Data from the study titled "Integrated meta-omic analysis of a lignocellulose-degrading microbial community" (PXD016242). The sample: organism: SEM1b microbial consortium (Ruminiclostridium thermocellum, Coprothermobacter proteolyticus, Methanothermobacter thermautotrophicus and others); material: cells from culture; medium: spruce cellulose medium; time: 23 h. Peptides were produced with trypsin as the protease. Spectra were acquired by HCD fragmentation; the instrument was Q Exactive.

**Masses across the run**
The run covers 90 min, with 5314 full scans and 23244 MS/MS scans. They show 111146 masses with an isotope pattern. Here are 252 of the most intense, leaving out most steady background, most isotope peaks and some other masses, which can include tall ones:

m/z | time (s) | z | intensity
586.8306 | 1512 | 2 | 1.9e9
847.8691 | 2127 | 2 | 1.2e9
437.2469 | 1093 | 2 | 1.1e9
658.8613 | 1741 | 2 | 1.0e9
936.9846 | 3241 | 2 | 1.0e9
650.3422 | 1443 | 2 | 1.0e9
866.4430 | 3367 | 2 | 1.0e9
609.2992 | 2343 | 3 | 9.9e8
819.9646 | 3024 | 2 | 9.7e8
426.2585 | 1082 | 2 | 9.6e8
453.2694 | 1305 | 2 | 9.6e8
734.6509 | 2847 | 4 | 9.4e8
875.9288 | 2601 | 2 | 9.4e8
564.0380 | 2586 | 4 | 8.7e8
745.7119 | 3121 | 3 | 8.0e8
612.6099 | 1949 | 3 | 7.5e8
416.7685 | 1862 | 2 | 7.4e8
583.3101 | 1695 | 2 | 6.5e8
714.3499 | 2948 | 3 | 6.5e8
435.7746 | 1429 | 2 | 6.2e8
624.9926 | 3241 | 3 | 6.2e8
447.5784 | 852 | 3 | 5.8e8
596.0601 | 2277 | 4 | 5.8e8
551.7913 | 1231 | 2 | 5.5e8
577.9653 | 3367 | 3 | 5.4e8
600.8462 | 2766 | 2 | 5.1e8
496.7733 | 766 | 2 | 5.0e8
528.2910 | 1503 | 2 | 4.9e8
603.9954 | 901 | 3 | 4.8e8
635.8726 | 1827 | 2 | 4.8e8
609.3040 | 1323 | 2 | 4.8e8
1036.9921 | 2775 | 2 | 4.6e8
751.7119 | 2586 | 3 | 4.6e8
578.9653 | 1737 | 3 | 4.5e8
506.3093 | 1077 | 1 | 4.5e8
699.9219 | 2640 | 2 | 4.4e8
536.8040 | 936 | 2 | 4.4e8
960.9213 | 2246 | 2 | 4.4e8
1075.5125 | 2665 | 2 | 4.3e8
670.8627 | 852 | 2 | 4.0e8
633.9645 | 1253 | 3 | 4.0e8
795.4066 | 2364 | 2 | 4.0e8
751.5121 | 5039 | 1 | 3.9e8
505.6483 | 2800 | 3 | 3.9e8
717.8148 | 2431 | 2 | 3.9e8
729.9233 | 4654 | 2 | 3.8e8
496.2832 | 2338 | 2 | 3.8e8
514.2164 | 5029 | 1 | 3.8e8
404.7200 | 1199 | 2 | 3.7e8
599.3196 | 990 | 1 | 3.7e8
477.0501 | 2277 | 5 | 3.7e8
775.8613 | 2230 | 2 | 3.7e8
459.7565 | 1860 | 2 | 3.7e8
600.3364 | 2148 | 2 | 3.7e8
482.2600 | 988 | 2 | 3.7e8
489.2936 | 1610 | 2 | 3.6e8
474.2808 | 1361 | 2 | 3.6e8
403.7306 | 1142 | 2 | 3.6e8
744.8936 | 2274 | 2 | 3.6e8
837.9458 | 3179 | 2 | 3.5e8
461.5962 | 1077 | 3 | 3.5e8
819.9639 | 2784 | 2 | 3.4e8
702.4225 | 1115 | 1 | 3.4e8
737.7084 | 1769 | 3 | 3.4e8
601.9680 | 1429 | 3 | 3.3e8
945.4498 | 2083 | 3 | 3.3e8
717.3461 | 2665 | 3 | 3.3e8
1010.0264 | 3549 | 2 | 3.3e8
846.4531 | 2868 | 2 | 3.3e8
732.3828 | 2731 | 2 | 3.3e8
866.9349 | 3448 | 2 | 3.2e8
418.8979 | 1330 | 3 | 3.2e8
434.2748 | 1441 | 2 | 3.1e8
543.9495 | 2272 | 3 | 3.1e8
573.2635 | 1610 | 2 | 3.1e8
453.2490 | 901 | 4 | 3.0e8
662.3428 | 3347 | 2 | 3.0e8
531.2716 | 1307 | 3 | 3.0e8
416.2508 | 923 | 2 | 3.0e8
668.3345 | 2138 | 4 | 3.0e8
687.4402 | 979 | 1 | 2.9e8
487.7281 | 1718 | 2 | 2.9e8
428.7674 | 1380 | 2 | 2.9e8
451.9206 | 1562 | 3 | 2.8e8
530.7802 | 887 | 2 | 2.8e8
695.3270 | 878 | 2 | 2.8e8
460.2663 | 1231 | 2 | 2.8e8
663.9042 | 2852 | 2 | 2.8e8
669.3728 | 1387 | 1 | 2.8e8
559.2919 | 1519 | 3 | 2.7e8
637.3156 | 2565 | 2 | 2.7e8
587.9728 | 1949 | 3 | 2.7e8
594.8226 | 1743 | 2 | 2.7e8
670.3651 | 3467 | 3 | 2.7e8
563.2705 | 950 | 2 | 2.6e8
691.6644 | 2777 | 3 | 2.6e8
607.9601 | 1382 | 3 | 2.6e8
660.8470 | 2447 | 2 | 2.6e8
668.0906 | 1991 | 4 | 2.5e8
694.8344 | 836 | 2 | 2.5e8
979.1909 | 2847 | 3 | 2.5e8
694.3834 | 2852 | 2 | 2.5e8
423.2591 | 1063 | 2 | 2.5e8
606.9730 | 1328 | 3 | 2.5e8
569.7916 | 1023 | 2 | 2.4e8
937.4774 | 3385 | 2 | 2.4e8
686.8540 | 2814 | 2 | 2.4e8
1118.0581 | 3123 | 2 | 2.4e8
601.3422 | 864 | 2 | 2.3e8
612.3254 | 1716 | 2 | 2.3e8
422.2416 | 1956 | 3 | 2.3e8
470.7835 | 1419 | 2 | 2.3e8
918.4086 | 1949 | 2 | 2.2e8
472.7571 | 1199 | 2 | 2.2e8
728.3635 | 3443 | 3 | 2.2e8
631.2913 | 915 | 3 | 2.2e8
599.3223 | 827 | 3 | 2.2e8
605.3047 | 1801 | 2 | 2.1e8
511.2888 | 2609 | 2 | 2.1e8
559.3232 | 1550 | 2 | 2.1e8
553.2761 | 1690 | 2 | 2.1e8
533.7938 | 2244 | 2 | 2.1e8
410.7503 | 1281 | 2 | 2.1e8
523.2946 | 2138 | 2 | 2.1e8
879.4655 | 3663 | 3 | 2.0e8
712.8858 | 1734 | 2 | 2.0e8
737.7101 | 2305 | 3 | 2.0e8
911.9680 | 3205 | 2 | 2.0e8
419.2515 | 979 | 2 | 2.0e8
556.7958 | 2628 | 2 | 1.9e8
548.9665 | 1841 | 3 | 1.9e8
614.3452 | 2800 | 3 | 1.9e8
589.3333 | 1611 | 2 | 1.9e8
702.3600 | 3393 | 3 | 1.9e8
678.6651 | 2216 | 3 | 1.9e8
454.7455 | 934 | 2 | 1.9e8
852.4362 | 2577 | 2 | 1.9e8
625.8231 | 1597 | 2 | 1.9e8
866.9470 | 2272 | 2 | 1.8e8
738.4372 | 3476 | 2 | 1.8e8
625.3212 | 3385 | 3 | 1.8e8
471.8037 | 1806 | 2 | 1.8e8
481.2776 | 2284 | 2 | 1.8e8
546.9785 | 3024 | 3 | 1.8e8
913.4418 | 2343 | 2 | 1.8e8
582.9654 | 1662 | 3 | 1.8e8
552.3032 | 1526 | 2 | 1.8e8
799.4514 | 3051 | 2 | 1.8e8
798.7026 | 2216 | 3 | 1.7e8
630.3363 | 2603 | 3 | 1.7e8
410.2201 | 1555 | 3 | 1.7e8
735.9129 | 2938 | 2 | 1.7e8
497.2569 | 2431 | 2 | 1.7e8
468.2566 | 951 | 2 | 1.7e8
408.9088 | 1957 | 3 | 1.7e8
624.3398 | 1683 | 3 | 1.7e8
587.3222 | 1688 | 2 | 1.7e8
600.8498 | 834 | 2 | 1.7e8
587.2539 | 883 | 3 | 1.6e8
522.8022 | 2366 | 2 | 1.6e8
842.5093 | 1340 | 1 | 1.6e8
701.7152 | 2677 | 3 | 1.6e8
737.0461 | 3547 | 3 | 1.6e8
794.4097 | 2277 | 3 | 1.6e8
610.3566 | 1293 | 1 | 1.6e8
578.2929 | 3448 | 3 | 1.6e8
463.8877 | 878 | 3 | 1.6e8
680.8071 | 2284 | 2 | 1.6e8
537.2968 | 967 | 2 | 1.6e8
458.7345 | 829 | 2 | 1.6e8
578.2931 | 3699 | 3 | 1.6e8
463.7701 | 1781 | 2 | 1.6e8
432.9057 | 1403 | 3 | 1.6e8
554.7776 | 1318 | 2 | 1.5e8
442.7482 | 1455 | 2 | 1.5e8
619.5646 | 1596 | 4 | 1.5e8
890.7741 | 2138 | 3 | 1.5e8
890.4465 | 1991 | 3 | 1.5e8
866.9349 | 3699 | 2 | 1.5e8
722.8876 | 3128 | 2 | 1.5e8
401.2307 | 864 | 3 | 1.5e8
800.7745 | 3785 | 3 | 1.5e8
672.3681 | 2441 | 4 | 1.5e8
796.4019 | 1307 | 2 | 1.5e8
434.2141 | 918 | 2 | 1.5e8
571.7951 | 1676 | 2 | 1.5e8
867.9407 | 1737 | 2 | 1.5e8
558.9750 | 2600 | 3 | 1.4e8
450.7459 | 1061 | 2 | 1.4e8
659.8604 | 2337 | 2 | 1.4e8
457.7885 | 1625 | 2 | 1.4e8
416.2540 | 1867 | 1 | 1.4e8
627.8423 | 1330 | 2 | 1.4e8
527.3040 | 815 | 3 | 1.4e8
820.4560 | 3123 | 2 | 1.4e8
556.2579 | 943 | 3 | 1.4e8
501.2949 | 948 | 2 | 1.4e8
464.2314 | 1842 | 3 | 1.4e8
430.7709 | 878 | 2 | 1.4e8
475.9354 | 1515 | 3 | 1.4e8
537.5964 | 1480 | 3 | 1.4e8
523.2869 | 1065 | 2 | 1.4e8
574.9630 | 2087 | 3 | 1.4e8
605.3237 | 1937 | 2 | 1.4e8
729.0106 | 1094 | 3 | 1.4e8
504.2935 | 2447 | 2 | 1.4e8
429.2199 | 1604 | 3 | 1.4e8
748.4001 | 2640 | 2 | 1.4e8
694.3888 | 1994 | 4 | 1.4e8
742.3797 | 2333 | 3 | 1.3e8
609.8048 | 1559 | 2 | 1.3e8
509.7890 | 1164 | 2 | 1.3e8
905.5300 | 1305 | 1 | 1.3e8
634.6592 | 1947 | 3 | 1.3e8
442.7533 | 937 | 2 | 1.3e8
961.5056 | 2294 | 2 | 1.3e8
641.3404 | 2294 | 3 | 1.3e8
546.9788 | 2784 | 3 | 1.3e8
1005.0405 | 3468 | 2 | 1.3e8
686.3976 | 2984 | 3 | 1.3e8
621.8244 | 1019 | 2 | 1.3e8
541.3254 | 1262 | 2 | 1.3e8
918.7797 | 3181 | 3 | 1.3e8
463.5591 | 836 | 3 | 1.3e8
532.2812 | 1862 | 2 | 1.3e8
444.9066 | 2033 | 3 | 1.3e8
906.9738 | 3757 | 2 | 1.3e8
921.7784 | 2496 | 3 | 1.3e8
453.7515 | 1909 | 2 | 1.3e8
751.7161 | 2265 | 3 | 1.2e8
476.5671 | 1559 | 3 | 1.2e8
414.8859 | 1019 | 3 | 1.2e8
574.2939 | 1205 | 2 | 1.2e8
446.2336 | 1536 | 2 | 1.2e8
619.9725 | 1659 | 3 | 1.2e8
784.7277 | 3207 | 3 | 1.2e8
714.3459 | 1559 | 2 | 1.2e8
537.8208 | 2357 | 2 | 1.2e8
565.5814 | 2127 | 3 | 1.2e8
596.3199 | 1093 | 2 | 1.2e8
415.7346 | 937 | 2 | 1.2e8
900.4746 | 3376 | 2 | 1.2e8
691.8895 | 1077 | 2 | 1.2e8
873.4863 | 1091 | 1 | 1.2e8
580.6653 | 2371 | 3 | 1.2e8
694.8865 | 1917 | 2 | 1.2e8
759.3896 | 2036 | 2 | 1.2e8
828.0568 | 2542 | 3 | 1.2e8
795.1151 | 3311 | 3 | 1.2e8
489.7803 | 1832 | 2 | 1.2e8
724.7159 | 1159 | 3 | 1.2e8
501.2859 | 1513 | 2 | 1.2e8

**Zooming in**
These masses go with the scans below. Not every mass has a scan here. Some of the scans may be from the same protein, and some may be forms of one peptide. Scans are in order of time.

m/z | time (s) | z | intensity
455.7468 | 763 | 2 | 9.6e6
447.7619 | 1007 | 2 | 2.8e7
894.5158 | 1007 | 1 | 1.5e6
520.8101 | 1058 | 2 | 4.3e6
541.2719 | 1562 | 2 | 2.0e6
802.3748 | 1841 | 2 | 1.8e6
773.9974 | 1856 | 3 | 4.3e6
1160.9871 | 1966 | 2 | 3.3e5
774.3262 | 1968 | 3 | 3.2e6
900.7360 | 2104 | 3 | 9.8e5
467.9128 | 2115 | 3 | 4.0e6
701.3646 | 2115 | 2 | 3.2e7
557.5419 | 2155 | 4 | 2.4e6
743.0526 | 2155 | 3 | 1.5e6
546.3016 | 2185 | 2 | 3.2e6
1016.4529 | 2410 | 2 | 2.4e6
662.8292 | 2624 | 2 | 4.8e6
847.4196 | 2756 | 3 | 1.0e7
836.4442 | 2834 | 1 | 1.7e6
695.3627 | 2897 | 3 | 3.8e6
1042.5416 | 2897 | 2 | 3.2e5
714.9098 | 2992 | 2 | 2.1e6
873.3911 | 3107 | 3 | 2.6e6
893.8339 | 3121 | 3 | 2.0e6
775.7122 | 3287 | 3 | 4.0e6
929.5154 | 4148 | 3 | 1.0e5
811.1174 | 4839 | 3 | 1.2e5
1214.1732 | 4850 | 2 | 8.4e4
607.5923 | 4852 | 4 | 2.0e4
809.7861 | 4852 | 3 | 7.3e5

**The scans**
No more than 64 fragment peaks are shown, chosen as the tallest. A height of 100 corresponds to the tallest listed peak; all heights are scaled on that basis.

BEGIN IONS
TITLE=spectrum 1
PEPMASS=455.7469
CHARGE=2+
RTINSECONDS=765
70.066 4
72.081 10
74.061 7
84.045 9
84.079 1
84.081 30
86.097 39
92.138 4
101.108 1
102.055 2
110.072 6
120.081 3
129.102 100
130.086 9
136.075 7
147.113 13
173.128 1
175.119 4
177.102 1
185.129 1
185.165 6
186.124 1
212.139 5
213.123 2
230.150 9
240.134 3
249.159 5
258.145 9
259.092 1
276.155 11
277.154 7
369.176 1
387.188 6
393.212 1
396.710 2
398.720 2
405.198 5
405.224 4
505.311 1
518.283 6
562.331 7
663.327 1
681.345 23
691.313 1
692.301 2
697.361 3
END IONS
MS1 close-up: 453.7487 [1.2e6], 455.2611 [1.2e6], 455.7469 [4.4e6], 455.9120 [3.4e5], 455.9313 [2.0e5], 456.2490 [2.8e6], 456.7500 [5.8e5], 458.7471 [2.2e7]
Fragment assignments: {"y1": 147.113, "y2": 276.155, "y3": 405.198, "y4": 518.283, "y5": 681.345, "y6 2+": 405.224, "b2": 230.150, "b3": 393.212, "y1-H2O": 129.102, "y1-NH3": 130.086, "y2-H2O": 258.145, "y3-H2O": 387.188, "y5-H2O": 663.327, "y6-NH3 2+": 396.710, "b2-H2O": 212.139, "b2-NH3": 213.123, "a1": 74.061, "internal YL-CO": 249.159, "internal EE": 259.092, "internal YL": 277.154, "immonium E-H2O": 84.045, "immonium K-NH3": 84.081, "immonium L/I": 86.097, "immonium K": 101.108, "immonium E": 102.055, "immonium Y": 136.075}
Best match: TKYLEEK (99%)
Protein: 6-phosphogluconate dehydrogenase, decarboxylating (gnd, L7VV64, Thermoclostridium stercorarium)

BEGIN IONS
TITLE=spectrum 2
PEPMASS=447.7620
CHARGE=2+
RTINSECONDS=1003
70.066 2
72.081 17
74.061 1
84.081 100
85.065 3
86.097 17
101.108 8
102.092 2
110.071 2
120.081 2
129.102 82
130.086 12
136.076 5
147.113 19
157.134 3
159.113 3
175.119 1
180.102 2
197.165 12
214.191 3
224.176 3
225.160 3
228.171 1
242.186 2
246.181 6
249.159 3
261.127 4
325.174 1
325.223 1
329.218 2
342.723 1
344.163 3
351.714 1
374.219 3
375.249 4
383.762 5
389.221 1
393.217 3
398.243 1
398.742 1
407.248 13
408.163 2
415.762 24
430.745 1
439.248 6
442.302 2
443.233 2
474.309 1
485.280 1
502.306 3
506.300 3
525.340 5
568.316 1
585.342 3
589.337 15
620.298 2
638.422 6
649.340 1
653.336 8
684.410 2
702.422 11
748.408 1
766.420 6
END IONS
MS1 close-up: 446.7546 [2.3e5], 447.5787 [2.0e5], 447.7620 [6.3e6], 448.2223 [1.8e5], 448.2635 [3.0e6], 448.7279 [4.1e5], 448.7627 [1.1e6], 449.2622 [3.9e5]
Fragment assignments: {"y1": 147.113, "y2": 246.181, "y3": 393.217, "y4": 506.300, "y5": 653.336, "y6": 766.420, "b2": 242.186, "b3": 389.221, "b4": 502.306, "b5": 649.340, "b5 2+": 325.174, "b6": 748.408, "y1-H2O": 129.102, "y1-NH3": 130.086, "y2-H2O": 228.171, "y3-CH4SO": 329.218, "y4-CH4SO": 442.302, "y5-CH4SO": 589.337, "y6-CH4SO": 702.422, "b2-H2O": 224.176, "b2-NH3": 225.160, "b3-CH4SO": 325.223, "b4-NH3": 485.280, "b5-CH4SO": 585.342, "b6-CH4SO": 684.410, "a1": 101.108, "a2": 214.191, "a4": 474.309, "precursor-CH4SO 2+": 415.762, "precursor-NH3 2+": 439.248, "internal M(ox)LM(ox)": 408.163, "immonium V": 72.081, "immonium K-NH3": 84.081, "immonium L/I": 86.097}
Best match: KIM(ox)LM(ox)VK (99%)
Protein: 6-phosphogluconate dehydrogenase, decarboxylating (gnd, L7VV64, Thermoclostridium stercorarium)

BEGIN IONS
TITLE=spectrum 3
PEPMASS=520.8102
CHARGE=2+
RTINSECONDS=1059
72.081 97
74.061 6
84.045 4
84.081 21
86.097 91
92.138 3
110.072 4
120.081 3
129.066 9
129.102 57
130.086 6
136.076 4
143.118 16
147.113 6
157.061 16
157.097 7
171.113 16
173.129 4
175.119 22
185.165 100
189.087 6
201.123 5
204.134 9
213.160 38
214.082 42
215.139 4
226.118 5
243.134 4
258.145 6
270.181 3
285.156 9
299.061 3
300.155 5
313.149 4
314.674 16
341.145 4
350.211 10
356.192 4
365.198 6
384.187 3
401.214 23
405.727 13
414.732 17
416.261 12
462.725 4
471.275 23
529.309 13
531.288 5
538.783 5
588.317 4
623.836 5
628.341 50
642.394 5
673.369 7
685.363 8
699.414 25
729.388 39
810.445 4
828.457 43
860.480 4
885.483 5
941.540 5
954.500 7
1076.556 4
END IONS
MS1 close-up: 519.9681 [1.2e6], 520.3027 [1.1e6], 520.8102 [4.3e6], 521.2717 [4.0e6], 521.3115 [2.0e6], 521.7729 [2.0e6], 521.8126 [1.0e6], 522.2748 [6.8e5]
Fragment assignments: {"y1": 175.119, "y3": 401.214, "y4": 529.309, "y5": 642.394, "y6": 699.414, "y6 2+": 350.211, "y7": 828.457, "y7 2+": 414.732, "y8": 941.540, "y8 2+": 471.275, "b2": 213.160, "y3-NH3": 384.187, "y7-H2O": 810.445, "y7-H2O 2+": 405.727, "a2": 185.165, "internal GL-CO": 143.118, "internal GL": 171.113, "internal LE-CO": 215.139, "internal LE": 243.134, "internal LEG": 300.155, "immonium V": 72.081, "immonium E-H2O": 84.045, "immonium K-NH3": 84.081, "immonium L/I": 86.097}
Best match: VLEGLKPER (99%)
Protein: Cytosol non-specific dipeptidase (SAMN05660923_00816, A0A1H2TVC9, Tepidimicrobium xylanilyticum)

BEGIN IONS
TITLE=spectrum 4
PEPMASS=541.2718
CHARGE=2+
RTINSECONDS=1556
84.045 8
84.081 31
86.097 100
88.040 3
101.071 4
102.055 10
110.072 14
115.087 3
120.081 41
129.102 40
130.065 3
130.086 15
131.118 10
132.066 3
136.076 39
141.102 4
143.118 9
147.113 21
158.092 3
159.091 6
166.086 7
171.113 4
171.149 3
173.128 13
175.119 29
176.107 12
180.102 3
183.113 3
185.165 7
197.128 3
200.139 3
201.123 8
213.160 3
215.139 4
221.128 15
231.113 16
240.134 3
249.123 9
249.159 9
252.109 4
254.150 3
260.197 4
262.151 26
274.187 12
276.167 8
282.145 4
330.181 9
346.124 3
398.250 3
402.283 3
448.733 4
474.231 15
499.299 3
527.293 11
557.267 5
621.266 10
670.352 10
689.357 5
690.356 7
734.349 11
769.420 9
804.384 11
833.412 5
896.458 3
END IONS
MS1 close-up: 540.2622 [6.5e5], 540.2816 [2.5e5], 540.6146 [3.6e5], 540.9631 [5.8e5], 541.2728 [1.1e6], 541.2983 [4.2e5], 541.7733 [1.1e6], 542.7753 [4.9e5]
Fragment assignments: {"y1": 175.119, "y2": 262.151, "y4": 474.231, "y5": 621.266, "y6": 734.349, "y7": 833.412, "b2": 249.123, "y1-NH3": 158.092, "y5-CH4SO": 557.267, "y6-CH4SO": 670.352, "y7-CH4SO": 769.420, "b2-H2O": 231.113, "b3-H2O": 330.181, "a2": 221.128, "internal TV-CO": 173.128, "internal TV-H2O": 183.113, "internal VI-CO": 185.165, "internal TV": 201.123, "internal VI": 213.160, "immonium L/I": 86.097, "immonium D": 88.040, "immonium F": 120.081}
Best match: FTVIM(ox)PDSR (99%)
Protein: ABC-type uncharacterized transport system (Cthe_2708, A3DIX8, Acetivibrio thermocellus)

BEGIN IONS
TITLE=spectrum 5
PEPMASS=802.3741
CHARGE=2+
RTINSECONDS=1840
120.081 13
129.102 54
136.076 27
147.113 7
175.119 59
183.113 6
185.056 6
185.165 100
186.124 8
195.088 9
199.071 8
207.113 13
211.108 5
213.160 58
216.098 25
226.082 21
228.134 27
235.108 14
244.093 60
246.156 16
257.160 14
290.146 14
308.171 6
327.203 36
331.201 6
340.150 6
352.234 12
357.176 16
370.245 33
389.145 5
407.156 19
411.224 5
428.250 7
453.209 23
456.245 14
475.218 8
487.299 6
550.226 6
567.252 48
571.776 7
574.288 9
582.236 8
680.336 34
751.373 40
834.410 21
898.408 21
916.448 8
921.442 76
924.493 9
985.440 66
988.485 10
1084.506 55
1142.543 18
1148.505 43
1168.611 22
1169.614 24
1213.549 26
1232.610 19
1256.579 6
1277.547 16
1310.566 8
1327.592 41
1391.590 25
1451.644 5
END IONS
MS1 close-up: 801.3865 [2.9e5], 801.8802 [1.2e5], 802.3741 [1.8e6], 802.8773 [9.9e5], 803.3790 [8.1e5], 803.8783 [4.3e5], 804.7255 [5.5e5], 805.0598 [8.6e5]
Fragment assignments: {"y1": 175.119, "y2": 290.146, "y3": 453.209, "y4": 567.252, "y5": 680.336, "y6": 751.373, "y7": 898.408, "y8": 985.440, "y9": 1148.505, "y10": 1277.547, "y11": 1391.590, "b2": 213.160, "b3": 327.203, "b4": 456.245, "y4-NH3": 550.226, "y7-CH4SO": 834.410, "y8-CH4SO": 921.442, "y9-CH4SO": 1084.506, "y10-CH4SO": 1213.549, "y11-CH4SO": 1327.592, "a2": 185.165, "a4": 428.250, "internal NE-CO": 216.098, "internal NE-H2O": 226.082, "internal LN": 228.134, "internal NE": 244.093, "internal LNE": 357.176, "internal NEY-H2O": 389.145, "internal NEY": 407.156, "immonium Y": 136.076}
Best match: VLNEYSM(ox)ALNYDR (99%)
Protein: ABC-type uncharacterized transport system (Cthe_2708, A3DIX8, Acetivibrio thermocellus)

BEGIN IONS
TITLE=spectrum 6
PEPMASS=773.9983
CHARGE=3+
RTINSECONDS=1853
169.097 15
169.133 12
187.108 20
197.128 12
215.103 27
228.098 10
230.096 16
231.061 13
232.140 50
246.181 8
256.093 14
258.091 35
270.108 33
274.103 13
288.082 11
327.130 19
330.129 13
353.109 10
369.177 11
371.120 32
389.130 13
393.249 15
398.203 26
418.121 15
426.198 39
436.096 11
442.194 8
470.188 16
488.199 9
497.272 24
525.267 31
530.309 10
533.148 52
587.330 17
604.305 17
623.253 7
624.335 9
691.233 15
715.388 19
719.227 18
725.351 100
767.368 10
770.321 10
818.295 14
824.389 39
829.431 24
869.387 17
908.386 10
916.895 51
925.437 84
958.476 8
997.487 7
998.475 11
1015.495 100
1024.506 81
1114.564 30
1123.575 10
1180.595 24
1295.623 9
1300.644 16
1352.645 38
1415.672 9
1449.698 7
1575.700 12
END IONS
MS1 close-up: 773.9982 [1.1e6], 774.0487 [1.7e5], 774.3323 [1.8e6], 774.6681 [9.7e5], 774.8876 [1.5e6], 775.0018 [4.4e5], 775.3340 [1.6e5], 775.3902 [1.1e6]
Fragment assignments: {"y2": 246.181, "y3": 393.249, "y3 2+": 197.128, "y4": 530.309, "y5": 587.330, "y7": 715.388, "y8": 829.431, "y9": 958.476, "y10": 1015.495, "y11": 1114.564, "y12": 1300.644, "y13": 1415.672, "y14": 1575.700, "y16 2+": 916.895, "b2": 215.103, "b3": 330.129, "b5": 488.199, "y10-H2O": 997.487, "y10-NH3": 998.475, "y16-NH3 2+": 908.386, "b5-H2O": 470.188, "a2": 187.108, "internal DGT-H2O": 256.093, "internal DGT": 274.103, "internal DDG": 288.082, "internal DDGT": 389.130, "internal PC(cam)C(cam)": 418.121, "internal C(cam)C(cam)D": 436.096, "internal PC(cam)C(cam)D": 533.148, "internal PC(cam)C(cam)DW": 719.227, "internal PC(cam)C(cam)DWV": 818.295}
Best match: VDDGTPC(cam)C(cam)DWVGENGAGHFVK (99%)
Protein: 6-phosphogluconate dehydrogenase, decarboxylating (gnd, L7VV64, Thermoclostridium stercorarium)

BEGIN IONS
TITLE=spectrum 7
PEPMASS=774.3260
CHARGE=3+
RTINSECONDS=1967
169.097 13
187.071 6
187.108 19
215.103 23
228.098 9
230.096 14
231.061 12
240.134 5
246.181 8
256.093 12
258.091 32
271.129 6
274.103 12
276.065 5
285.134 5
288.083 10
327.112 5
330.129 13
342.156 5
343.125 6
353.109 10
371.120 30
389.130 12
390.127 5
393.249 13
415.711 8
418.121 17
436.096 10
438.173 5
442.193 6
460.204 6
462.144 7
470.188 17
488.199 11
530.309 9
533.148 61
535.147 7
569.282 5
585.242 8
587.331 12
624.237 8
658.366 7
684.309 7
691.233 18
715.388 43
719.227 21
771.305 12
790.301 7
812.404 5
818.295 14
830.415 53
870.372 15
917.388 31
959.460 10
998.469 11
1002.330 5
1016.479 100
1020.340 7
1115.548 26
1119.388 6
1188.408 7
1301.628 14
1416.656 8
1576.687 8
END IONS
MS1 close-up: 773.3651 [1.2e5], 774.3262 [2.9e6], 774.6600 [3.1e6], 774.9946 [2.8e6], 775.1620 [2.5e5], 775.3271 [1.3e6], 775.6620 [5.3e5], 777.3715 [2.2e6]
Against scan 6, the neutral mass is about 0.98 Da heavier. The peaks in common include scan 6's b2, b3, b5, y2, y3, y4, y5 and y7. Moved by the same mass: that scan's y8 to 830.415, y9 to 959.460, y10 to 1016.479, y11 to 1115.548, y12 to 1301.628.
Fragment assignments: {"y2": 246.181, "y3": 393.249, "y4": 530.309, "y5": 587.331, "y6": 658.366, "y7": 715.388, "y8": 830.415, "y8 2+": 415.711, "y9": 959.460, "y10": 1016.479, "y11": 1115.548, "y12": 1301.628, "y13": 1416.656, "y14": 1576.687, "y16 2+": 917.388, "b2": 215.103, "b3": 330.129, "b5": 488.199, "b9": 1020.340, "y10-H2O": 998.469, "b5-H2O": 470.188, "b9-H2O": 1002.330, "b10-H2O": 1188.408, "a2": 187.108, "a5": 460.204, "internal GE": 187.071, "internal PC(cam)-CO": 230.096, "internal DD": 231.061, "internal DGT-H2O": 256.093, "internal PC(cam)": 258.091, "internal DGT": 274.103, "internal C(cam)D": 276.065, "internal HF": 285.134, "internal DDG": 288.083, "internal GHF": 342.156, "internal DDGT": 389.130, "internal PC(cam)C(cam)": 418.121, "internal C(cam)C(cam)D": 436.096, "internal C(cam)DW": 462.144, "internal PC(cam)C(cam)D": 533.148, "internal PC(cam)C(cam)DW": 719.227, "internal PC(cam)C(cam)DWV": 818.295}
Best match: VDDGTPC(cam)C(cam)DWVGEN(deam)GAGHFVK (99%)
Protein: 6-phosphogluconate dehydrogenase, decarboxylating (gnd, L7VV64, Thermoclostridium stercorarium)

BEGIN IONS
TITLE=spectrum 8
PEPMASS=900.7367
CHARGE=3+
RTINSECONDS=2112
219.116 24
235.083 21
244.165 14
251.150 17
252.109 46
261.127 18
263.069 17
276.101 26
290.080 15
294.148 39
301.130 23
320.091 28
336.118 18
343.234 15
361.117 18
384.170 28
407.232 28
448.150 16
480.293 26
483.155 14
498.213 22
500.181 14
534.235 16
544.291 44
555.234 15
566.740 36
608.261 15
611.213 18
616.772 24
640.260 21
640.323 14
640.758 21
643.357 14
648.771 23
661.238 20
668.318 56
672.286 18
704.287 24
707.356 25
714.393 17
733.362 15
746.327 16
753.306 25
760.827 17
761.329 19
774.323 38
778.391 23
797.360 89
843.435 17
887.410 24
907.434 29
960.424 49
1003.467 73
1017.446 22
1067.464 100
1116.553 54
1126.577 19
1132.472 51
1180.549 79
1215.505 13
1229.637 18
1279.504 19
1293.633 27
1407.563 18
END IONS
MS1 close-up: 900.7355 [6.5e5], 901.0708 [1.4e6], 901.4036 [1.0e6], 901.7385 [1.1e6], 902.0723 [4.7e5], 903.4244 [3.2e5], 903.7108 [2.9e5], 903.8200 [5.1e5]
Fragment assignments: {"y2": 294.148, "y3": 407.232, "y4": 544.291, "y5": 707.356, "y6": 778.391, "y7": 907.434, "y8": 1067.464, "y8 2+": 534.235, "y9": 1180.549, "y10": 1293.633, "y15 2+": 960.424, "b11": 1279.504, "b11 2+": 640.260, "b12": 1407.563, "b12 2+": 704.287, "b13 2+": 760.827, "y3-CH4SO": 343.234, "y4-CH4SO": 480.293, "y5-CH4SO": 643.357, "y6-CH4SO": 714.393, "y7-CH4SO": 843.435, "y8-CH4SO": 1003.467, "y9-CH4SO": 1116.553, "y10-CH4SO": 1229.637, "internal YGD": 336.118, "internal C(cam)EA": 361.117, "b11 2+ isotope": 640.758, "b13 2+ isotope": 761.329}
Best match: MVHNGIEYGDM(diox)QLIC(cam)EAYHLM(ox)K (75%); alternatively M(diox)VHNGIEYGDMQLIC(cam)EAYHLM(ox)K (10%)
Localization is not certain.
Protein: 6-phosphogluconate dehydrogenase, decarboxylating (gnd, L7VV64, Thermoclostridium stercorarium)

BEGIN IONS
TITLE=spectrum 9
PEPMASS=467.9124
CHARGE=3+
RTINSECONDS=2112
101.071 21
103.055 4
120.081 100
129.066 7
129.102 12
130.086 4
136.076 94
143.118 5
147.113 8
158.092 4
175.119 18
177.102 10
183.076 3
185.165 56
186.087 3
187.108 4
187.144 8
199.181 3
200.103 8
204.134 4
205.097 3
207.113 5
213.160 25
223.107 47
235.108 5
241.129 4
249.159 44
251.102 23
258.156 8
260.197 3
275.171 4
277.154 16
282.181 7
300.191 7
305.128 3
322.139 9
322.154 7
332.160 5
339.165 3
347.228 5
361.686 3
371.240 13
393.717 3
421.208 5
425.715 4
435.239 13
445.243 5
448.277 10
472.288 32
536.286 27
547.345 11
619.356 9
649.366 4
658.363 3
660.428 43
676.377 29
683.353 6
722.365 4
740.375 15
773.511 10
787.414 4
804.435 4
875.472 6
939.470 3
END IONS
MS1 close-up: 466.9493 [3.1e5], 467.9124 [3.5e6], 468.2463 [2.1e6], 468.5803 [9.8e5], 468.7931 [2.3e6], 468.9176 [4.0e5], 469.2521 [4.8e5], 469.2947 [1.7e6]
Fragment assignments: {"y1": 175.119, "y2": 322.154, "y3": 435.239, "y4": 536.286, "y5": 683.353, "y6": 740.375, "y8": 939.470, "b2": 213.160, "b3": 300.191, "y1-NH3": 158.092, "y2-CH4SO": 258.156, "y2-NH3": 305.128, "y3-CH4SO": 371.240, "y4-CH4SO": 472.288, "y5-CH4SO": 619.356, "y6-CH4SO": 676.377, "y6-H2O": 722.365, "y6-H2O 2+": 361.686, "y7-CH4SO": 804.435, "y7-H2O 2+": 425.715, "y8-CH4SO": 875.472, "b3-H2O": 282.181, "b4-H2O": 445.243, "a2": 185.165, "internal GF-CO": 177.102, "internal QG": 186.087, "internal VS": 187.108, "internal AQ": 200.103, "internal GF": 205.097, "internal YA-CO": 207.113, "internal SY-CO": 223.107, "internal YA": 235.108, "internal SY": 251.102, "internal SYA": 322.139, "internal VSYA": 421.208, "immonium Q": 101.071, "immonium F": 120.081, "immonium Y": 136.076}
Best match: IVSYAQGFTLM(ox)R (99%)
Protein: 6-phosphogluconate dehydrogenase, decarboxylating (gnd, L7VV64, Thermoclostridium stercorarium)

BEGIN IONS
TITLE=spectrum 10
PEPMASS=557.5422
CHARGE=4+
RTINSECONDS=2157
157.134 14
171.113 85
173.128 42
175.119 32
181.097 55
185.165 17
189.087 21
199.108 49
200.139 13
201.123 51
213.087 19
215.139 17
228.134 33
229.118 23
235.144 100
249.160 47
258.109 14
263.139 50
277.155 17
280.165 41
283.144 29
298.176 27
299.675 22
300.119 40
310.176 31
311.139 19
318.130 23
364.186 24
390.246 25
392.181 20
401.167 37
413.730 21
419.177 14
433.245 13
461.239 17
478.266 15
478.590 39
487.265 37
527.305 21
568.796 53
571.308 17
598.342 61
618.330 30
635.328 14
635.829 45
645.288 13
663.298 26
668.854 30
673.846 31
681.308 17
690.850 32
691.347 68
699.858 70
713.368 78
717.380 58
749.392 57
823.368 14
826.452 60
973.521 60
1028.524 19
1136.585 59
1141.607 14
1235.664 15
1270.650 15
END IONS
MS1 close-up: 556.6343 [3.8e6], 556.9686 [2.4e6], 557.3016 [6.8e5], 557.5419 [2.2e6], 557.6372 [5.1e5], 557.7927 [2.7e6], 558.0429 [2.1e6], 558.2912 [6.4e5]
Fragment assignments: {"y1": 175.119, "y3": 390.246, "y4": 527.305, "y5": 598.342, "y5 2+": 299.675, "y6": 713.368, "y7": 826.452, "y7 2+": 413.730, "y8": 973.521, "y8 2+": 487.265, "y9": 1136.585, "y9 2+": 568.796, "y10 2+": 618.330, "y11 2+": 668.854, "y12 2+": 717.380, "y12 3+": 478.590, "b2": 263.139, "b3": 364.186, "b6": 681.308, "b6-H2O": 663.298, "a2": 235.144, "internal PT-CO": 171.113, "internal VT-CO": 173.128, "internal PT-H2O": 181.097, "internal TS": 189.087, "internal PT": 199.108, "internal VT": 201.123, "internal TI": 215.139, "internal ID": 229.118, "internal PTV-H2O": 280.165, "internal YF-CO": 283.144, "internal PTV": 298.176, "internal TSE-H2O": 300.119, "internal YF": 311.139, "internal TSE": 318.130, "internal TSET": 419.177, "internal PTVY": 461.239}
Best match: YVTSETIPTVYFIDAHSKR (99%)
Protein: ABC-type uncharacterized transport system (Cthe_2708, A3DIX8, Acetivibrio thermocellus)

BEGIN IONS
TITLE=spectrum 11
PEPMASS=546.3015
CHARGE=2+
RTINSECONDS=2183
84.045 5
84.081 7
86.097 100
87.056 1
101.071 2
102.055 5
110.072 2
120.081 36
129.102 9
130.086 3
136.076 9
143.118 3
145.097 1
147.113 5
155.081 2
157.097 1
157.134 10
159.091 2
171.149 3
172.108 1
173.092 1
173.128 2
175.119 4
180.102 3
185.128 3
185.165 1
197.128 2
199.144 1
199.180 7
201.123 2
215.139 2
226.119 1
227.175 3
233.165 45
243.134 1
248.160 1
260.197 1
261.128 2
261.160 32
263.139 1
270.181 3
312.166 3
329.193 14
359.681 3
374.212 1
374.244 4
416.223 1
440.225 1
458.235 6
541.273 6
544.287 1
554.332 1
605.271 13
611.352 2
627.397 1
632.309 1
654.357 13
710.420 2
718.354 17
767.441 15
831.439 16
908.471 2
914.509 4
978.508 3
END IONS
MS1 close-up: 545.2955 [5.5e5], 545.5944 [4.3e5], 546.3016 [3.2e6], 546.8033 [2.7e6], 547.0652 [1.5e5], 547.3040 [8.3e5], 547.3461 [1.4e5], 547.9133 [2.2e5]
Fragment assignments: {"y1": 147.113, "y2": 261.160, "y3": 374.244, "b5": 605.271, "b6": 718.354, "b7": 831.439, "y1-H2O": 129.102, "y1-NH3": 130.086, "a3": 270.181, "internal PV": 197.128, "internal LI-CO": 199.180, "internal LI": 227.175, "immonium K-NH3": 84.081, "immonium L/I": 86.097, "immonium N": 87.056, "immonium F": 120.081}
Best match: TPVFC(cam)LINK (35%)
Protein: GTPase Era (era, A3DEC0, Acetivibrio thermocellus), if the peptide is right

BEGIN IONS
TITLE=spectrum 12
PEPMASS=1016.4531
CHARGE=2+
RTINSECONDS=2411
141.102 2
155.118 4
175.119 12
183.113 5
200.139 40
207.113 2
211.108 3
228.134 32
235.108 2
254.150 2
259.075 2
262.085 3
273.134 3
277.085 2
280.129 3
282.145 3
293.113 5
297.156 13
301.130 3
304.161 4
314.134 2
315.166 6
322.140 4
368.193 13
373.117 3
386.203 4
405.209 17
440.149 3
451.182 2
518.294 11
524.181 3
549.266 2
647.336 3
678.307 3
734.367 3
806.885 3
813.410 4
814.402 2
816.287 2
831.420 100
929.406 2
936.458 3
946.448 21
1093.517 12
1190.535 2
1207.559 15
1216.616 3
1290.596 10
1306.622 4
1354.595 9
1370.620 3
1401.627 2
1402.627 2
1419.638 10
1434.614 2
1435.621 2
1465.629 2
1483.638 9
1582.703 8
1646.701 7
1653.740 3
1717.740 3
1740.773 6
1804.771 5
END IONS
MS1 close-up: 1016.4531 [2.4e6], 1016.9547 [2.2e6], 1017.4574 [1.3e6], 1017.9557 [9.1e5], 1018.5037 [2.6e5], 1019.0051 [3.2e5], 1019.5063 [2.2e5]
Fragment assignments: none made
Best match: no reliable match

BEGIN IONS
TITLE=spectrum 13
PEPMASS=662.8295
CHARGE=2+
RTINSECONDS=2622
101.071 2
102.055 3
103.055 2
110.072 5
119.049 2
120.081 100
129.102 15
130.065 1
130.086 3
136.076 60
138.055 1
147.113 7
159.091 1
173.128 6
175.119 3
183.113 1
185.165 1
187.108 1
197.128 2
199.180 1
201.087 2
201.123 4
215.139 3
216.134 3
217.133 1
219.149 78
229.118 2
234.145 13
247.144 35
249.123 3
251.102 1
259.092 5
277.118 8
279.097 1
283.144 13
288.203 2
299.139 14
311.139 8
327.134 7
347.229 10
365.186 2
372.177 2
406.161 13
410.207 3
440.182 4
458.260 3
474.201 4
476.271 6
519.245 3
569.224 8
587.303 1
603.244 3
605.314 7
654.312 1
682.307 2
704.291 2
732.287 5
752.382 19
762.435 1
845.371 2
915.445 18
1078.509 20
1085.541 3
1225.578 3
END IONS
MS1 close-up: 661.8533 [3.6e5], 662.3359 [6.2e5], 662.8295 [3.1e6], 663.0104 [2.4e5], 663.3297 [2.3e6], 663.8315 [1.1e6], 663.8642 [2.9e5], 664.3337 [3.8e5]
Fragment assignments: {"y1": 147.113, "y2": 234.145, "y3": 347.229, "y4": 476.271, "y5": 605.314, "y6": 752.382, "y7": 915.445, "y8": 1078.509, "y9": 1225.578, "b2": 247.144, "b3": 410.207, "y1-H2O": 129.102, "y1-NH3": 130.086, "y2-H2O": 216.134, "y4-H2O": 458.260, "y5-H2O": 587.303, "a2": 219.149, "precursor-NH3 2+": 654.312, "internal IS-CO": 173.128, "internal IS-H2O": 183.113, "internal IS": 201.123, "internal FE-CO": 249.123, "internal EE": 259.092, "internal FE": 277.118, "internal FY-CO": 283.144, "internal YY-CO": 299.139, "internal FY": 311.139, "internal YY": 327.134, "internal EEI": 372.177, "internal FEE": 406.161, "internal YFE": 440.182, "internal FYY": 474.201, "internal FEEI": 519.245, "internal YFEE": 569.224, "internal YYFE": 603.244, "immonium E": 102.055, "immonium F": 120.081, "immonium Y": 136.076}
Best match: VFYYFEEISK (99%)
Protein: Cytosol non-specific dipeptidase (SAMN05660923_00816, A0A1H2TVC9, Tepidimicrobium xylanilyticum)

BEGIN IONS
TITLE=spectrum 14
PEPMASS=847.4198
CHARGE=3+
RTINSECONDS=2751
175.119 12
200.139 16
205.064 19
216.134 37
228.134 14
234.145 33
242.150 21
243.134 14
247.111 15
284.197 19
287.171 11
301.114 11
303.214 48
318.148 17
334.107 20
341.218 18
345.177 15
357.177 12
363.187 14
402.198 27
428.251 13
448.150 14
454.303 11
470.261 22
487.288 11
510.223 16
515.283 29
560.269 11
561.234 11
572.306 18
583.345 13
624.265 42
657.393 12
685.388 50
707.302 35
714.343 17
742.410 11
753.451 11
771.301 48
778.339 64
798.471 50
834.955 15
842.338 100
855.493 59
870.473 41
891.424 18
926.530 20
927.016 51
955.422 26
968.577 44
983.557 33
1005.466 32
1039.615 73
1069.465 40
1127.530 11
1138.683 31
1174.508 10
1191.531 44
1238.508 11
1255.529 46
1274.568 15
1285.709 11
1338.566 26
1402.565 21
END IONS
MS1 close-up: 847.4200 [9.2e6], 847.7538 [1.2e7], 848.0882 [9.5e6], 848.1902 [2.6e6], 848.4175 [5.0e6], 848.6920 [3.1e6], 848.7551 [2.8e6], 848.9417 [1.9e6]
Fragment assignments: {"y2": 234.145, "y3": 363.187, "y6": 771.301, "y7": 842.338, "y8": 955.422, "y9": 1069.465, "y11": 1255.529, "y12": 1402.565, "b2": 216.134, "b3": 287.171, "b4": 402.198, "b5": 515.283, "b6": 572.306, "b7": 685.388, "b8": 798.471, "b9": 855.493, "b9 2+": 428.251, "b10": 968.577, "b11": 1039.615, "b12": 1138.683, "b13": 1285.709, "y3-H2O": 345.177, "y11-NH3": 1238.508, "y12-CH4SO": 1338.566, "a5": 487.288, "a7": 657.393, "internal KA": 200.139, "internal M(ox)G": 205.064, "internal NL": 228.134, "internal GLA": 242.150, "internal VM(ox)": 247.111, "internal IGL": 284.197, "internal GEN": 301.114, "internal AVM(ox)": 318.148, "internal M(ox)GE": 334.107, "internal GLIG": 341.218, "internal ENL": 357.177, "internal M(ox)GEN": 448.150}
Best match: SKADIGLIGLAVM(ox)GENLAMNM(diox)ESK (45%); alternatively SKADIGLIGLAVM(ox)GENLAM(diox)NMESK (40%)
Localization is not certain.
Protein: 6-phosphogluconate dehydrogenase, decarboxylating (gnd, L7VV64, Thermoclostridium stercorarium)

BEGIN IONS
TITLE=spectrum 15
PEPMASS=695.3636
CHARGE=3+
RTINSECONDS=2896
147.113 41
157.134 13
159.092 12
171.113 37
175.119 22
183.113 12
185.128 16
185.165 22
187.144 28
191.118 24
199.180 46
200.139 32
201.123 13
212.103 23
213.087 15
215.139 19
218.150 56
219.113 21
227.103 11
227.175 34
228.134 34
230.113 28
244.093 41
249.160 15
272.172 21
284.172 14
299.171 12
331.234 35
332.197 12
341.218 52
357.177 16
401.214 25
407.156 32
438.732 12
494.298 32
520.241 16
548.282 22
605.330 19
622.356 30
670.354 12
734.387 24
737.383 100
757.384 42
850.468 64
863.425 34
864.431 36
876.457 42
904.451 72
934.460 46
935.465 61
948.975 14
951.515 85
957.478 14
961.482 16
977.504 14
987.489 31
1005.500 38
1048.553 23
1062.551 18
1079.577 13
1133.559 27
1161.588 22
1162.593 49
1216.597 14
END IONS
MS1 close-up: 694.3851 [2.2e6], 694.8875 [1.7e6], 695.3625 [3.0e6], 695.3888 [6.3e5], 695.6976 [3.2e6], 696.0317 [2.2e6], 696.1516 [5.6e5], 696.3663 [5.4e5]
Fragment assignments: {"y1": 147.113, "y2": 218.150, "y8": 850.468, "y11": 1079.577, "b2": 227.175, "b3": 341.218, "b7": 876.457, "b7 2+": 438.732, "b8": 1005.500, "y2-H2O": 200.139, "y2-NH3": 201.123, "y11-NH3": 1062.551, "y16-H2O 2+": 863.425, "b8-H2O": 987.489, "b11-H2O": 1216.597, "a2": 199.180, "a8": 977.504, "internal SAA-H2O": 212.103, "internal SAA": 230.113, "internal LNE": 357.177}
Best match: LLNERYSESAAALSLM(ox)TAK (85%)
Protein: Glycerol-1-phosphate dehydrogenase [NAD(P)+] (egsA, P72010, Methanothermobacter thermautotrophicus)

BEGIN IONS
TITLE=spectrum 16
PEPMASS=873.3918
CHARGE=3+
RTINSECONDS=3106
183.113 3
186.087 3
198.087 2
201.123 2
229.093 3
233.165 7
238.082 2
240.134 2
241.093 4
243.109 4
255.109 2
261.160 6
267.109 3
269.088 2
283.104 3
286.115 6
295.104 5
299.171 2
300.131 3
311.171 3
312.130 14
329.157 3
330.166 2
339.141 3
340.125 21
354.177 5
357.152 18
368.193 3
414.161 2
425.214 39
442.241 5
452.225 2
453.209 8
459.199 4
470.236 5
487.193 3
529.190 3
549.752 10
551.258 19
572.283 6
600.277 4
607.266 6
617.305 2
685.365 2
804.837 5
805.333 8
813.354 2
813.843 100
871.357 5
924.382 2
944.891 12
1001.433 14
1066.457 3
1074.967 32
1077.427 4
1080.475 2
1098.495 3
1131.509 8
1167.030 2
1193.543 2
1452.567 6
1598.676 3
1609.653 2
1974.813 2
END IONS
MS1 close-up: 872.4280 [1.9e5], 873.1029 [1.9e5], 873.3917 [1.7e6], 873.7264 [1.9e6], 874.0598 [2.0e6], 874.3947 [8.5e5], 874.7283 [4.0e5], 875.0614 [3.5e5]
Fragment assignments: {"y4": 551.258, "y6": 813.354, "y8": 1098.495, "y8 2+": 549.752, "y9 2+": 607.266, "y13 2+": 813.843, "y14 2+": 871.357, "y15 2+": 944.891, "y16 2+": 1001.433, "y17 2+": 1074.967, "y18 2+": 1131.509, "y19 2+": 1167.030, "b4": 286.115, "b5": 357.152, "b6": 470.236, "b7": 617.305, "y13-NH3": 1609.653, "y13-H2O 2+": 804.837, "y13-NH3 2+": 805.333, "y17-NH3 2+": 1066.457, "b4-NH3": 269.088, "b5-H2O": 339.141, "b5-NH3": 340.125, "b6-H2O": 452.225, "b6-NH3": 453.209, "b7-NH3": 600.277, "a5": 329.157, "a6": 442.241, "internal NA": 186.087, "internal GGN": 229.093, "internal IF-CO": 233.165, "internal GNA": 243.109, "internal IF": 261.160, "internal NAI": 299.171, "internal GGNA": 300.131, "internal DPSN": 414.161, "internal PSNDD": 529.190}
Best match: GGGNAIFLFDPSNDDERFDNFDR (99%)
Protein: ABC-type uncharacterized transport system (Cthe_2708, A3DIX8, Acetivibrio thermocellus)

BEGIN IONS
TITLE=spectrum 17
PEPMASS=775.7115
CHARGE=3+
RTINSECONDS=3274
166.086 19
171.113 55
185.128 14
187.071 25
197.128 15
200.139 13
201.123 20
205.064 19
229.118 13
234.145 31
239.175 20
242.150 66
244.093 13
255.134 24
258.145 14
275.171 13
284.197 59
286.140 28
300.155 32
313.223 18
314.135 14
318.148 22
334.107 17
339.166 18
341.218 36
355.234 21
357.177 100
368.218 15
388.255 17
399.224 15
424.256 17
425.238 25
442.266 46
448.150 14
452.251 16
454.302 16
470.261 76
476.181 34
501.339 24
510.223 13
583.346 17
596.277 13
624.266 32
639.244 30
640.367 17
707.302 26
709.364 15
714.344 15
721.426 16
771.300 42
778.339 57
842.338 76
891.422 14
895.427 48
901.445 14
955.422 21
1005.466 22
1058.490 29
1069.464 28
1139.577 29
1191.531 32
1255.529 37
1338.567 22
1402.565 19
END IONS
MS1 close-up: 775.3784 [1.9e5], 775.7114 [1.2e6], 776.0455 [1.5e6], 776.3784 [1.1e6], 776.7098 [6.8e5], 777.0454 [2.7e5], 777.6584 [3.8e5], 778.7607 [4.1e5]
Fragment assignments: {"y2": 234.145, "y6": 771.300, "y7": 842.338, "y8": 955.422, "y9": 1069.464, "y11": 1255.529, "y12": 1402.565, "b2": 187.071, "b3": 300.155, "b4": 357.177, "b5": 470.261, "b6": 583.346, "b7": 640.367, "y12-CH4SO": 1338.567, "b4-H2O": 339.166, "b5-H2O": 452.251, "a5": 442.266, "internal GLA": 242.150, "internal IGL": 284.197, "internal DIG": 286.140, "internal AVM(ox)": 318.148, "internal M(ox)GE": 334.107, "internal GLIG": 341.218, "internal IGLA": 355.234, "internal DIGL": 399.224, "internal M(ox)GEN": 448.150}
Best match: ADIGLIGLAVM(ox)GENLAMNM(diox)ESK (60%); alternatively ADIGLIGLAVM(ox)GENLAM(diox)NMESK (30%)
Localization is not certain.
Protein: 6-phosphogluconate dehydrogenase, decarboxylating (gnd, L7VV64, Thermoclostridium stercorarium)

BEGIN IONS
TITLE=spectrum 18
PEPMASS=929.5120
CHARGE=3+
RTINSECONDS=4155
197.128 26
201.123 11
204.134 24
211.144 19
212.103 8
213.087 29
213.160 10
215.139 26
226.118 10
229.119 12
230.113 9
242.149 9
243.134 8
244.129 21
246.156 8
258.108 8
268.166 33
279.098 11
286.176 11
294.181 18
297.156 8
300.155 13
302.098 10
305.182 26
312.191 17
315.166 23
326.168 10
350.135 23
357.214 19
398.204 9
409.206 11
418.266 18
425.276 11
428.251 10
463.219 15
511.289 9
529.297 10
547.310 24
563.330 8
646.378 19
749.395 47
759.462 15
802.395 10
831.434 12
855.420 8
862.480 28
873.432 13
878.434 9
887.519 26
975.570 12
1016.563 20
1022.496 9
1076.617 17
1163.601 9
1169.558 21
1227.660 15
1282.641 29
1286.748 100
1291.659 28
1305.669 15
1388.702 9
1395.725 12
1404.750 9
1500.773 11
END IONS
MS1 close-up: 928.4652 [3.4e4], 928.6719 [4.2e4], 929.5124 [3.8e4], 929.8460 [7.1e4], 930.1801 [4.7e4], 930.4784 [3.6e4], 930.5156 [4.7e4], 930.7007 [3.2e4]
Fragment assignments: {"y2": 246.156, "y5": 563.330, "y7": 749.395, "y8": 862.480, "y9": 975.570, "y10": 1076.617, "y12": 1286.748, "b8": 831.434, "b15": 1500.773, "internal GEA": 258.108, "internal GIP": 268.166, "internal TAI": 286.176, "internal PLT-H2O": 294.181, "internal ALD": 300.155, "internal DEG": 302.098, "internal PLT": 312.191, "internal TAIA": 357.214, "internal IPLT": 425.276}
Best match: GTGKW(ox)TAIAALDEGIPLTLIGEAVFAR (35%)
Protein: 6-phosphogluconate dehydrogenase, decarboxylating (gnd, L7VV64, Thermoclostridium stercorarium), if the peptide is right

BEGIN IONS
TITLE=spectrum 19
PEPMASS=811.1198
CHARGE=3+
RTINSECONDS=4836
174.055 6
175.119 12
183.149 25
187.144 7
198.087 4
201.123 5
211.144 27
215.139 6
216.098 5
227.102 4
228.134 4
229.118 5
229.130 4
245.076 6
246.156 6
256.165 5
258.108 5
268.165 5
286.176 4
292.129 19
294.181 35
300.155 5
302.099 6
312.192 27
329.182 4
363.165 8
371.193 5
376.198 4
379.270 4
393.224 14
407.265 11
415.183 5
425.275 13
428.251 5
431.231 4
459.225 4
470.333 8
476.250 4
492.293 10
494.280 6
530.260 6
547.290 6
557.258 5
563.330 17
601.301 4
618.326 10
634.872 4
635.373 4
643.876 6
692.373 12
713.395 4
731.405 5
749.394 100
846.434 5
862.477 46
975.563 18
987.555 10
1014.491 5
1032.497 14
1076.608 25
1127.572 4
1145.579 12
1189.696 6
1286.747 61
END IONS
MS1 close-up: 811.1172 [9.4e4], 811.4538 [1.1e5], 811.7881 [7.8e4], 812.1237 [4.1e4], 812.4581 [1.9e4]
Fragment assignments: {"y1": 175.119, "y2": 246.156, "y3": 393.224, "y4": 492.293, "y5": 563.330, "y6": 692.373, "y7": 749.394, "y8": 862.477, "y9": 975.563, "y10": 1076.608, "y11": 1189.696, "y12": 1286.747, "y12 2+": 643.876, "b2": 292.129, "b3": 363.165, "b4": 476.250, "b5": 547.290, "b6": 618.326, "b7": 731.405, "b8": 846.434, "b10": 1032.497, "b11": 1145.579, "y2-NH3": 229.130, "y3-NH3": 376.198, "y12-H2O 2+": 634.872, "b7-H2O": 713.395, "b10-H2O": 1014.491, "b11-H2O": 1127.572, "internal IP-CO": 183.149, "internal LT-CO": 187.144, "internal LD-CO": 201.123, "internal IP": 211.144, "internal LT": 215.139, "internal LD": 229.118, "internal DE": 245.076, "internal AIA": 256.165, "internal GEA": 258.108, "internal GIP": 268.165, "internal TAI": 286.176, "internal PLT-H2O": 294.181, "internal ALD": 300.155, "internal DEG": 302.099, "internal PLT": 312.192, "internal AALD": 371.193, "internal LDEG": 415.183, "internal IPLT": 425.275, "y12-H2O 2+ isotope": 635.373}
Best match: W(kyn)TAIAALDEGIPLTLIGEAVFAR (90%)
Protein: 6-phosphogluconate dehydrogenase, decarboxylating (gnd, L7VV64, Thermoclostridium stercorarium)

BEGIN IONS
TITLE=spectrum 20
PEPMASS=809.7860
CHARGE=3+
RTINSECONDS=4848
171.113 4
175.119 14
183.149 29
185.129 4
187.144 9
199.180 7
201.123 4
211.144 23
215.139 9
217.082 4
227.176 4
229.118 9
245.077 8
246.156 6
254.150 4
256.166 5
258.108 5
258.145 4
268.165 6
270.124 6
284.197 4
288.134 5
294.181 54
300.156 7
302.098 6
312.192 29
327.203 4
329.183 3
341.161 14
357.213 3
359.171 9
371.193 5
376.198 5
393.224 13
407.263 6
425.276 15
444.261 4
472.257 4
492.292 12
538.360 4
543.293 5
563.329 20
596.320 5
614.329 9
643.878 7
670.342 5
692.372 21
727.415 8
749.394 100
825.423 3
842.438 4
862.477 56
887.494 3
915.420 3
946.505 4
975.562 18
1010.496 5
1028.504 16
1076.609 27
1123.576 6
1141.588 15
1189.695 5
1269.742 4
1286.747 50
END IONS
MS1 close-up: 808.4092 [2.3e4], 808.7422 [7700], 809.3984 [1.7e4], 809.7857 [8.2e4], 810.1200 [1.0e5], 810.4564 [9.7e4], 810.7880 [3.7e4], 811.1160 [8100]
Against scan 19, this peptide measures about 4.00 Da lighter. The peaks in common include that scan's y6, y7, y8, y9, y10, y11, y12 and y12 2+. Shifted by that mass: scan 19's b2 to 288.134, b3 to 359.171, b4 to 472.257, b5 to 543.293, b6 to 614.329.
Fragment assignments: {"y1": 175.119, "y2": 246.156, "y3": 393.224, "y4": 492.292, "y5": 563.329, "y6": 692.372, "y7": 749.394, "y8": 862.477, "y9": 975.562, "y10": 1076.609, "y11": 1189.695, "y12": 1286.747, "y12 2+": 643.878, "b2": 288.134, "b3": 359.171, "b4": 472.257, "b5": 543.293, "b6": 614.329, "b7": 727.415, "b8": 842.438, "b10": 1028.504, "b11": 1141.588, "y3-NH3": 376.198, "b2-H2O": 270.124, "b3-H2O": 341.161, "b6-H2O": 596.320, "b10-H2O": 1010.496, "b11-H2O": 1123.576, "a4": 444.261, "internal GI": 171.113, "internal IP-CO": 183.149, "internal AI": 185.129, "internal LT-CO": 187.144, "internal LI-CO": 199.180, "internal LD-CO": 201.123, "internal IP": 211.144, "internal LT": 215.139, "internal DE-CO": 217.082, "internal LI": 227.176, "internal LD": 229.118, "internal DE": 245.077, "internal AIA": 256.166, "internal GEA": 258.108, "internal GIP": 268.165, "internal LIG": 284.197, "internal PLT-H2O": 294.181, "internal ALD": 300.156, "internal DEG": 302.098, "internal PLT": 312.192, "internal AIAA": 327.203, "internal TAIA": 357.213, "internal AALD": 371.193, "internal IPLT": 425.276, "internal PLTLI": 538.360}
Best match: WTAIAALDEGIPLTLIGEAVFAR (99%)
Protein: 6-phosphogluconate dehydrogenase, decarboxylating (gnd, L7VV64, Thermoclostridium stercorarium)

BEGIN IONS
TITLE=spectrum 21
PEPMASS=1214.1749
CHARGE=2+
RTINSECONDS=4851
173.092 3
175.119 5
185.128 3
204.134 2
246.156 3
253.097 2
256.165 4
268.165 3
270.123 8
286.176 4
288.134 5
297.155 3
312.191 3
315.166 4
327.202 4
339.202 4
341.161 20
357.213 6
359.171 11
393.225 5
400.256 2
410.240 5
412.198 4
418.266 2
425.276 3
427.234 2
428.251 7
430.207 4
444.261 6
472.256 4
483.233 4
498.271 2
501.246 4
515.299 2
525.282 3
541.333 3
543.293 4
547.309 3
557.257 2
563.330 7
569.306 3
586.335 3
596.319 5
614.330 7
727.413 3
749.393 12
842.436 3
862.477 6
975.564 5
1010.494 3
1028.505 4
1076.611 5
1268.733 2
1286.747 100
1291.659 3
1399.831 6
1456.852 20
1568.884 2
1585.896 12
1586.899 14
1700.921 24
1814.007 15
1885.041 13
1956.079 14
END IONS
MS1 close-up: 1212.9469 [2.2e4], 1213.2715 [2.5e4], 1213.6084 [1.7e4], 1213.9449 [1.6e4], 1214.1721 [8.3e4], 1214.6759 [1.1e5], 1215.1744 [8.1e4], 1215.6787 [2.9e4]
The same neutral mass as scan 20, at another charge and at about the same time. The peaks in common include scan 20's y2, y3, y5, y7, y8, y9, y10 and y12.
Fragment assignments: {"y1": 175.119, "y2": 246.156, "y3": 393.225, "y5": 563.330, "y7": 749.393, "y8": 862.477, "y9": 975.564, "y10": 1076.611, "y12": 1286.747, "y13": 1399.831, "y14": 1456.852, "y15": 1585.896, "y16": 1700.921, "y17": 1814.007, "y18": 1885.041, "y19": 1956.079, "b2": 288.134, "b3": 359.171, "b4": 472.256, "b5": 543.293, "b6": 614.330, "b7": 727.413, "b8": 842.436, "b10": 1028.505, "y12-H2O": 1268.733, "b2-H2O": 270.123, "b3-H2O": 341.161, "b5-H2O": 525.282, "b6-H2O": 596.319, "b10-H2O": 1010.494, "a4": 444.261, "a5": 515.299, "a6": 586.335, "internal TA": 173.092, "internal AI": 185.128, "internal AIA": 256.165, "internal GIP": 268.165, "internal TAI": 286.176, "internal PLT": 312.191, "internal AIAA": 327.202, "internal TAIA": 357.213, "internal IPLT": 425.276, "y15 isotope": 1586.899}
Best match: WTAIAALDEGIPLTLIGEAVFAR (99%)
Protein: 6-phosphogluconate dehydrogenase, decarboxylating (gnd, L7VV64, Thermoclostridium stercorarium)

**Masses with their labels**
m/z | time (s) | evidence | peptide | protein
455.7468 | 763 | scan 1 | TKYLEEK | gnd
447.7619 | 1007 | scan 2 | KIM(ox)LM(ox)VK | gnd
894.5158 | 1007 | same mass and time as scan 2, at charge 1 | KIM(ox)LM(ox)VK | gnd
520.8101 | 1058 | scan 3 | VLEGLKPER | Cytosol non-specific dipeptidase (A0A1H2TVC9)
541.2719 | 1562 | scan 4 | FTVIM(ox)PDSR | ABC-type uncharacterized transport system (A3DIX8)
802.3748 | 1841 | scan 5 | VLNEYSM(ox)ALNYDR | ABC-type uncharacterized transport system (A3DIX8)
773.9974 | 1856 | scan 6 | VDDGTPC(cam)C(cam)DWVGENGAGHFVK | gnd
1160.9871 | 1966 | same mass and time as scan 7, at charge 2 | VDDGTPC(cam)C(cam)DWVGEN(deam)GAGHFVK | gnd
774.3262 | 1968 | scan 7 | VDDGTPC(cam)C(cam)DWVGEN(deam)GAGHFVK | gnd
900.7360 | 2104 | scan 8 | MVHNGIEYGDM(diox)QLIC(cam)EAYHLM(ox)K (site uncertain) | gnd
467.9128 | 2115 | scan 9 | IVSYAQGFTLM(ox)R | gnd
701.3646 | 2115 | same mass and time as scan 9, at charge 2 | IVSYAQGFTLM(ox)R | gnd
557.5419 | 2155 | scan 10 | YVTSETIPTVYFIDAHSKR | ABC-type uncharacterized transport system (A3DIX8)
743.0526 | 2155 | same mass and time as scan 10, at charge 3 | YVTSETIPTVYFIDAHSKR | ABC-type uncharacterized transport system (A3DIX8)
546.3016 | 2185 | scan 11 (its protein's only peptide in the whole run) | TPVFC(cam)LINK (only a guess) | era, if the peptide is right (rests on one peptide)
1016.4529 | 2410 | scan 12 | unknown | -
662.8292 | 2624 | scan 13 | VFYYFEEISK | Cytosol non-specific dipeptidase (A0A1H2TVC9)
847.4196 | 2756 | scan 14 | SKADIGLIGLAVM(ox)GENLAMNM(diox)ESK (site uncertain) | gnd
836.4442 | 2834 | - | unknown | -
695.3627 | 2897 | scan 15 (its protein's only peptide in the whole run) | LLNERYSESAAALSLM(ox)TAK | egsA (rests on one peptide)
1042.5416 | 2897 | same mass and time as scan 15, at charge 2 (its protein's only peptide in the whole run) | LLNERYSESAAALSLM(ox)TAK | egsA (rests on one peptide)
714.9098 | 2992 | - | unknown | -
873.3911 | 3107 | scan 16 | GGGNAIFLFDPSNDDERFDNFDR | ABC-type uncharacterized transport system (A3DIX8)
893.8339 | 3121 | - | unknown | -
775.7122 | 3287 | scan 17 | ADIGLIGLAVM(ox)GENLAMNM(diox)ESK (site uncertain) | gnd
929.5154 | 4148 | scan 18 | GTGKW(ox)TAIAALDEGIPLTLIGEAVFAR (only a guess) | gnd, if the peptide is right
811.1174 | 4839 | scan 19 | W(kyn)TAIAALDEGIPLTLIGEAVFAR | gnd
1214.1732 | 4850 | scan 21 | WTAIAALDEGIPLTLIGEAVFAR | gnd
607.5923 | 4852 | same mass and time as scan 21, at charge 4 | WTAIAALDEGIPLTLIGEAVFAR | gnd
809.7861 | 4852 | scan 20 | WTAIAALDEGIPLTLIGEAVFAR | gnd

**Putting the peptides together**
- Scans 1, 2, 6, 7, 8, 9, 14, 17, 19, 20 and 21: 8 peptides of 6-phosphogluconate dehydrogenase, decarboxylating (gnd, L7VV64, Thermoclostridium stercorarium). These scans cover residues 2-25, 70-76, 113-119, 164-206, 266-288 and 331-342 of its 483 residues. Scan 18 may belong here too.
- Scans 3 and 13: 2 peptides of Cytosol non-specific dipeptidase (SAMN05660923_00816, A0A1H2TVC9, Tepidimicrobium xylanilyticum). These scans cover residues 4-22 of its 487 residues.
- Scans 4, 5, 10 and 16: 4 peptides of ABC-type uncharacterized transport system (Cthe_2708, A3DIX8, Acetivibrio thermocellus). These scans cover residues 169-187, 248-283 and 318-326 of its 473 residues.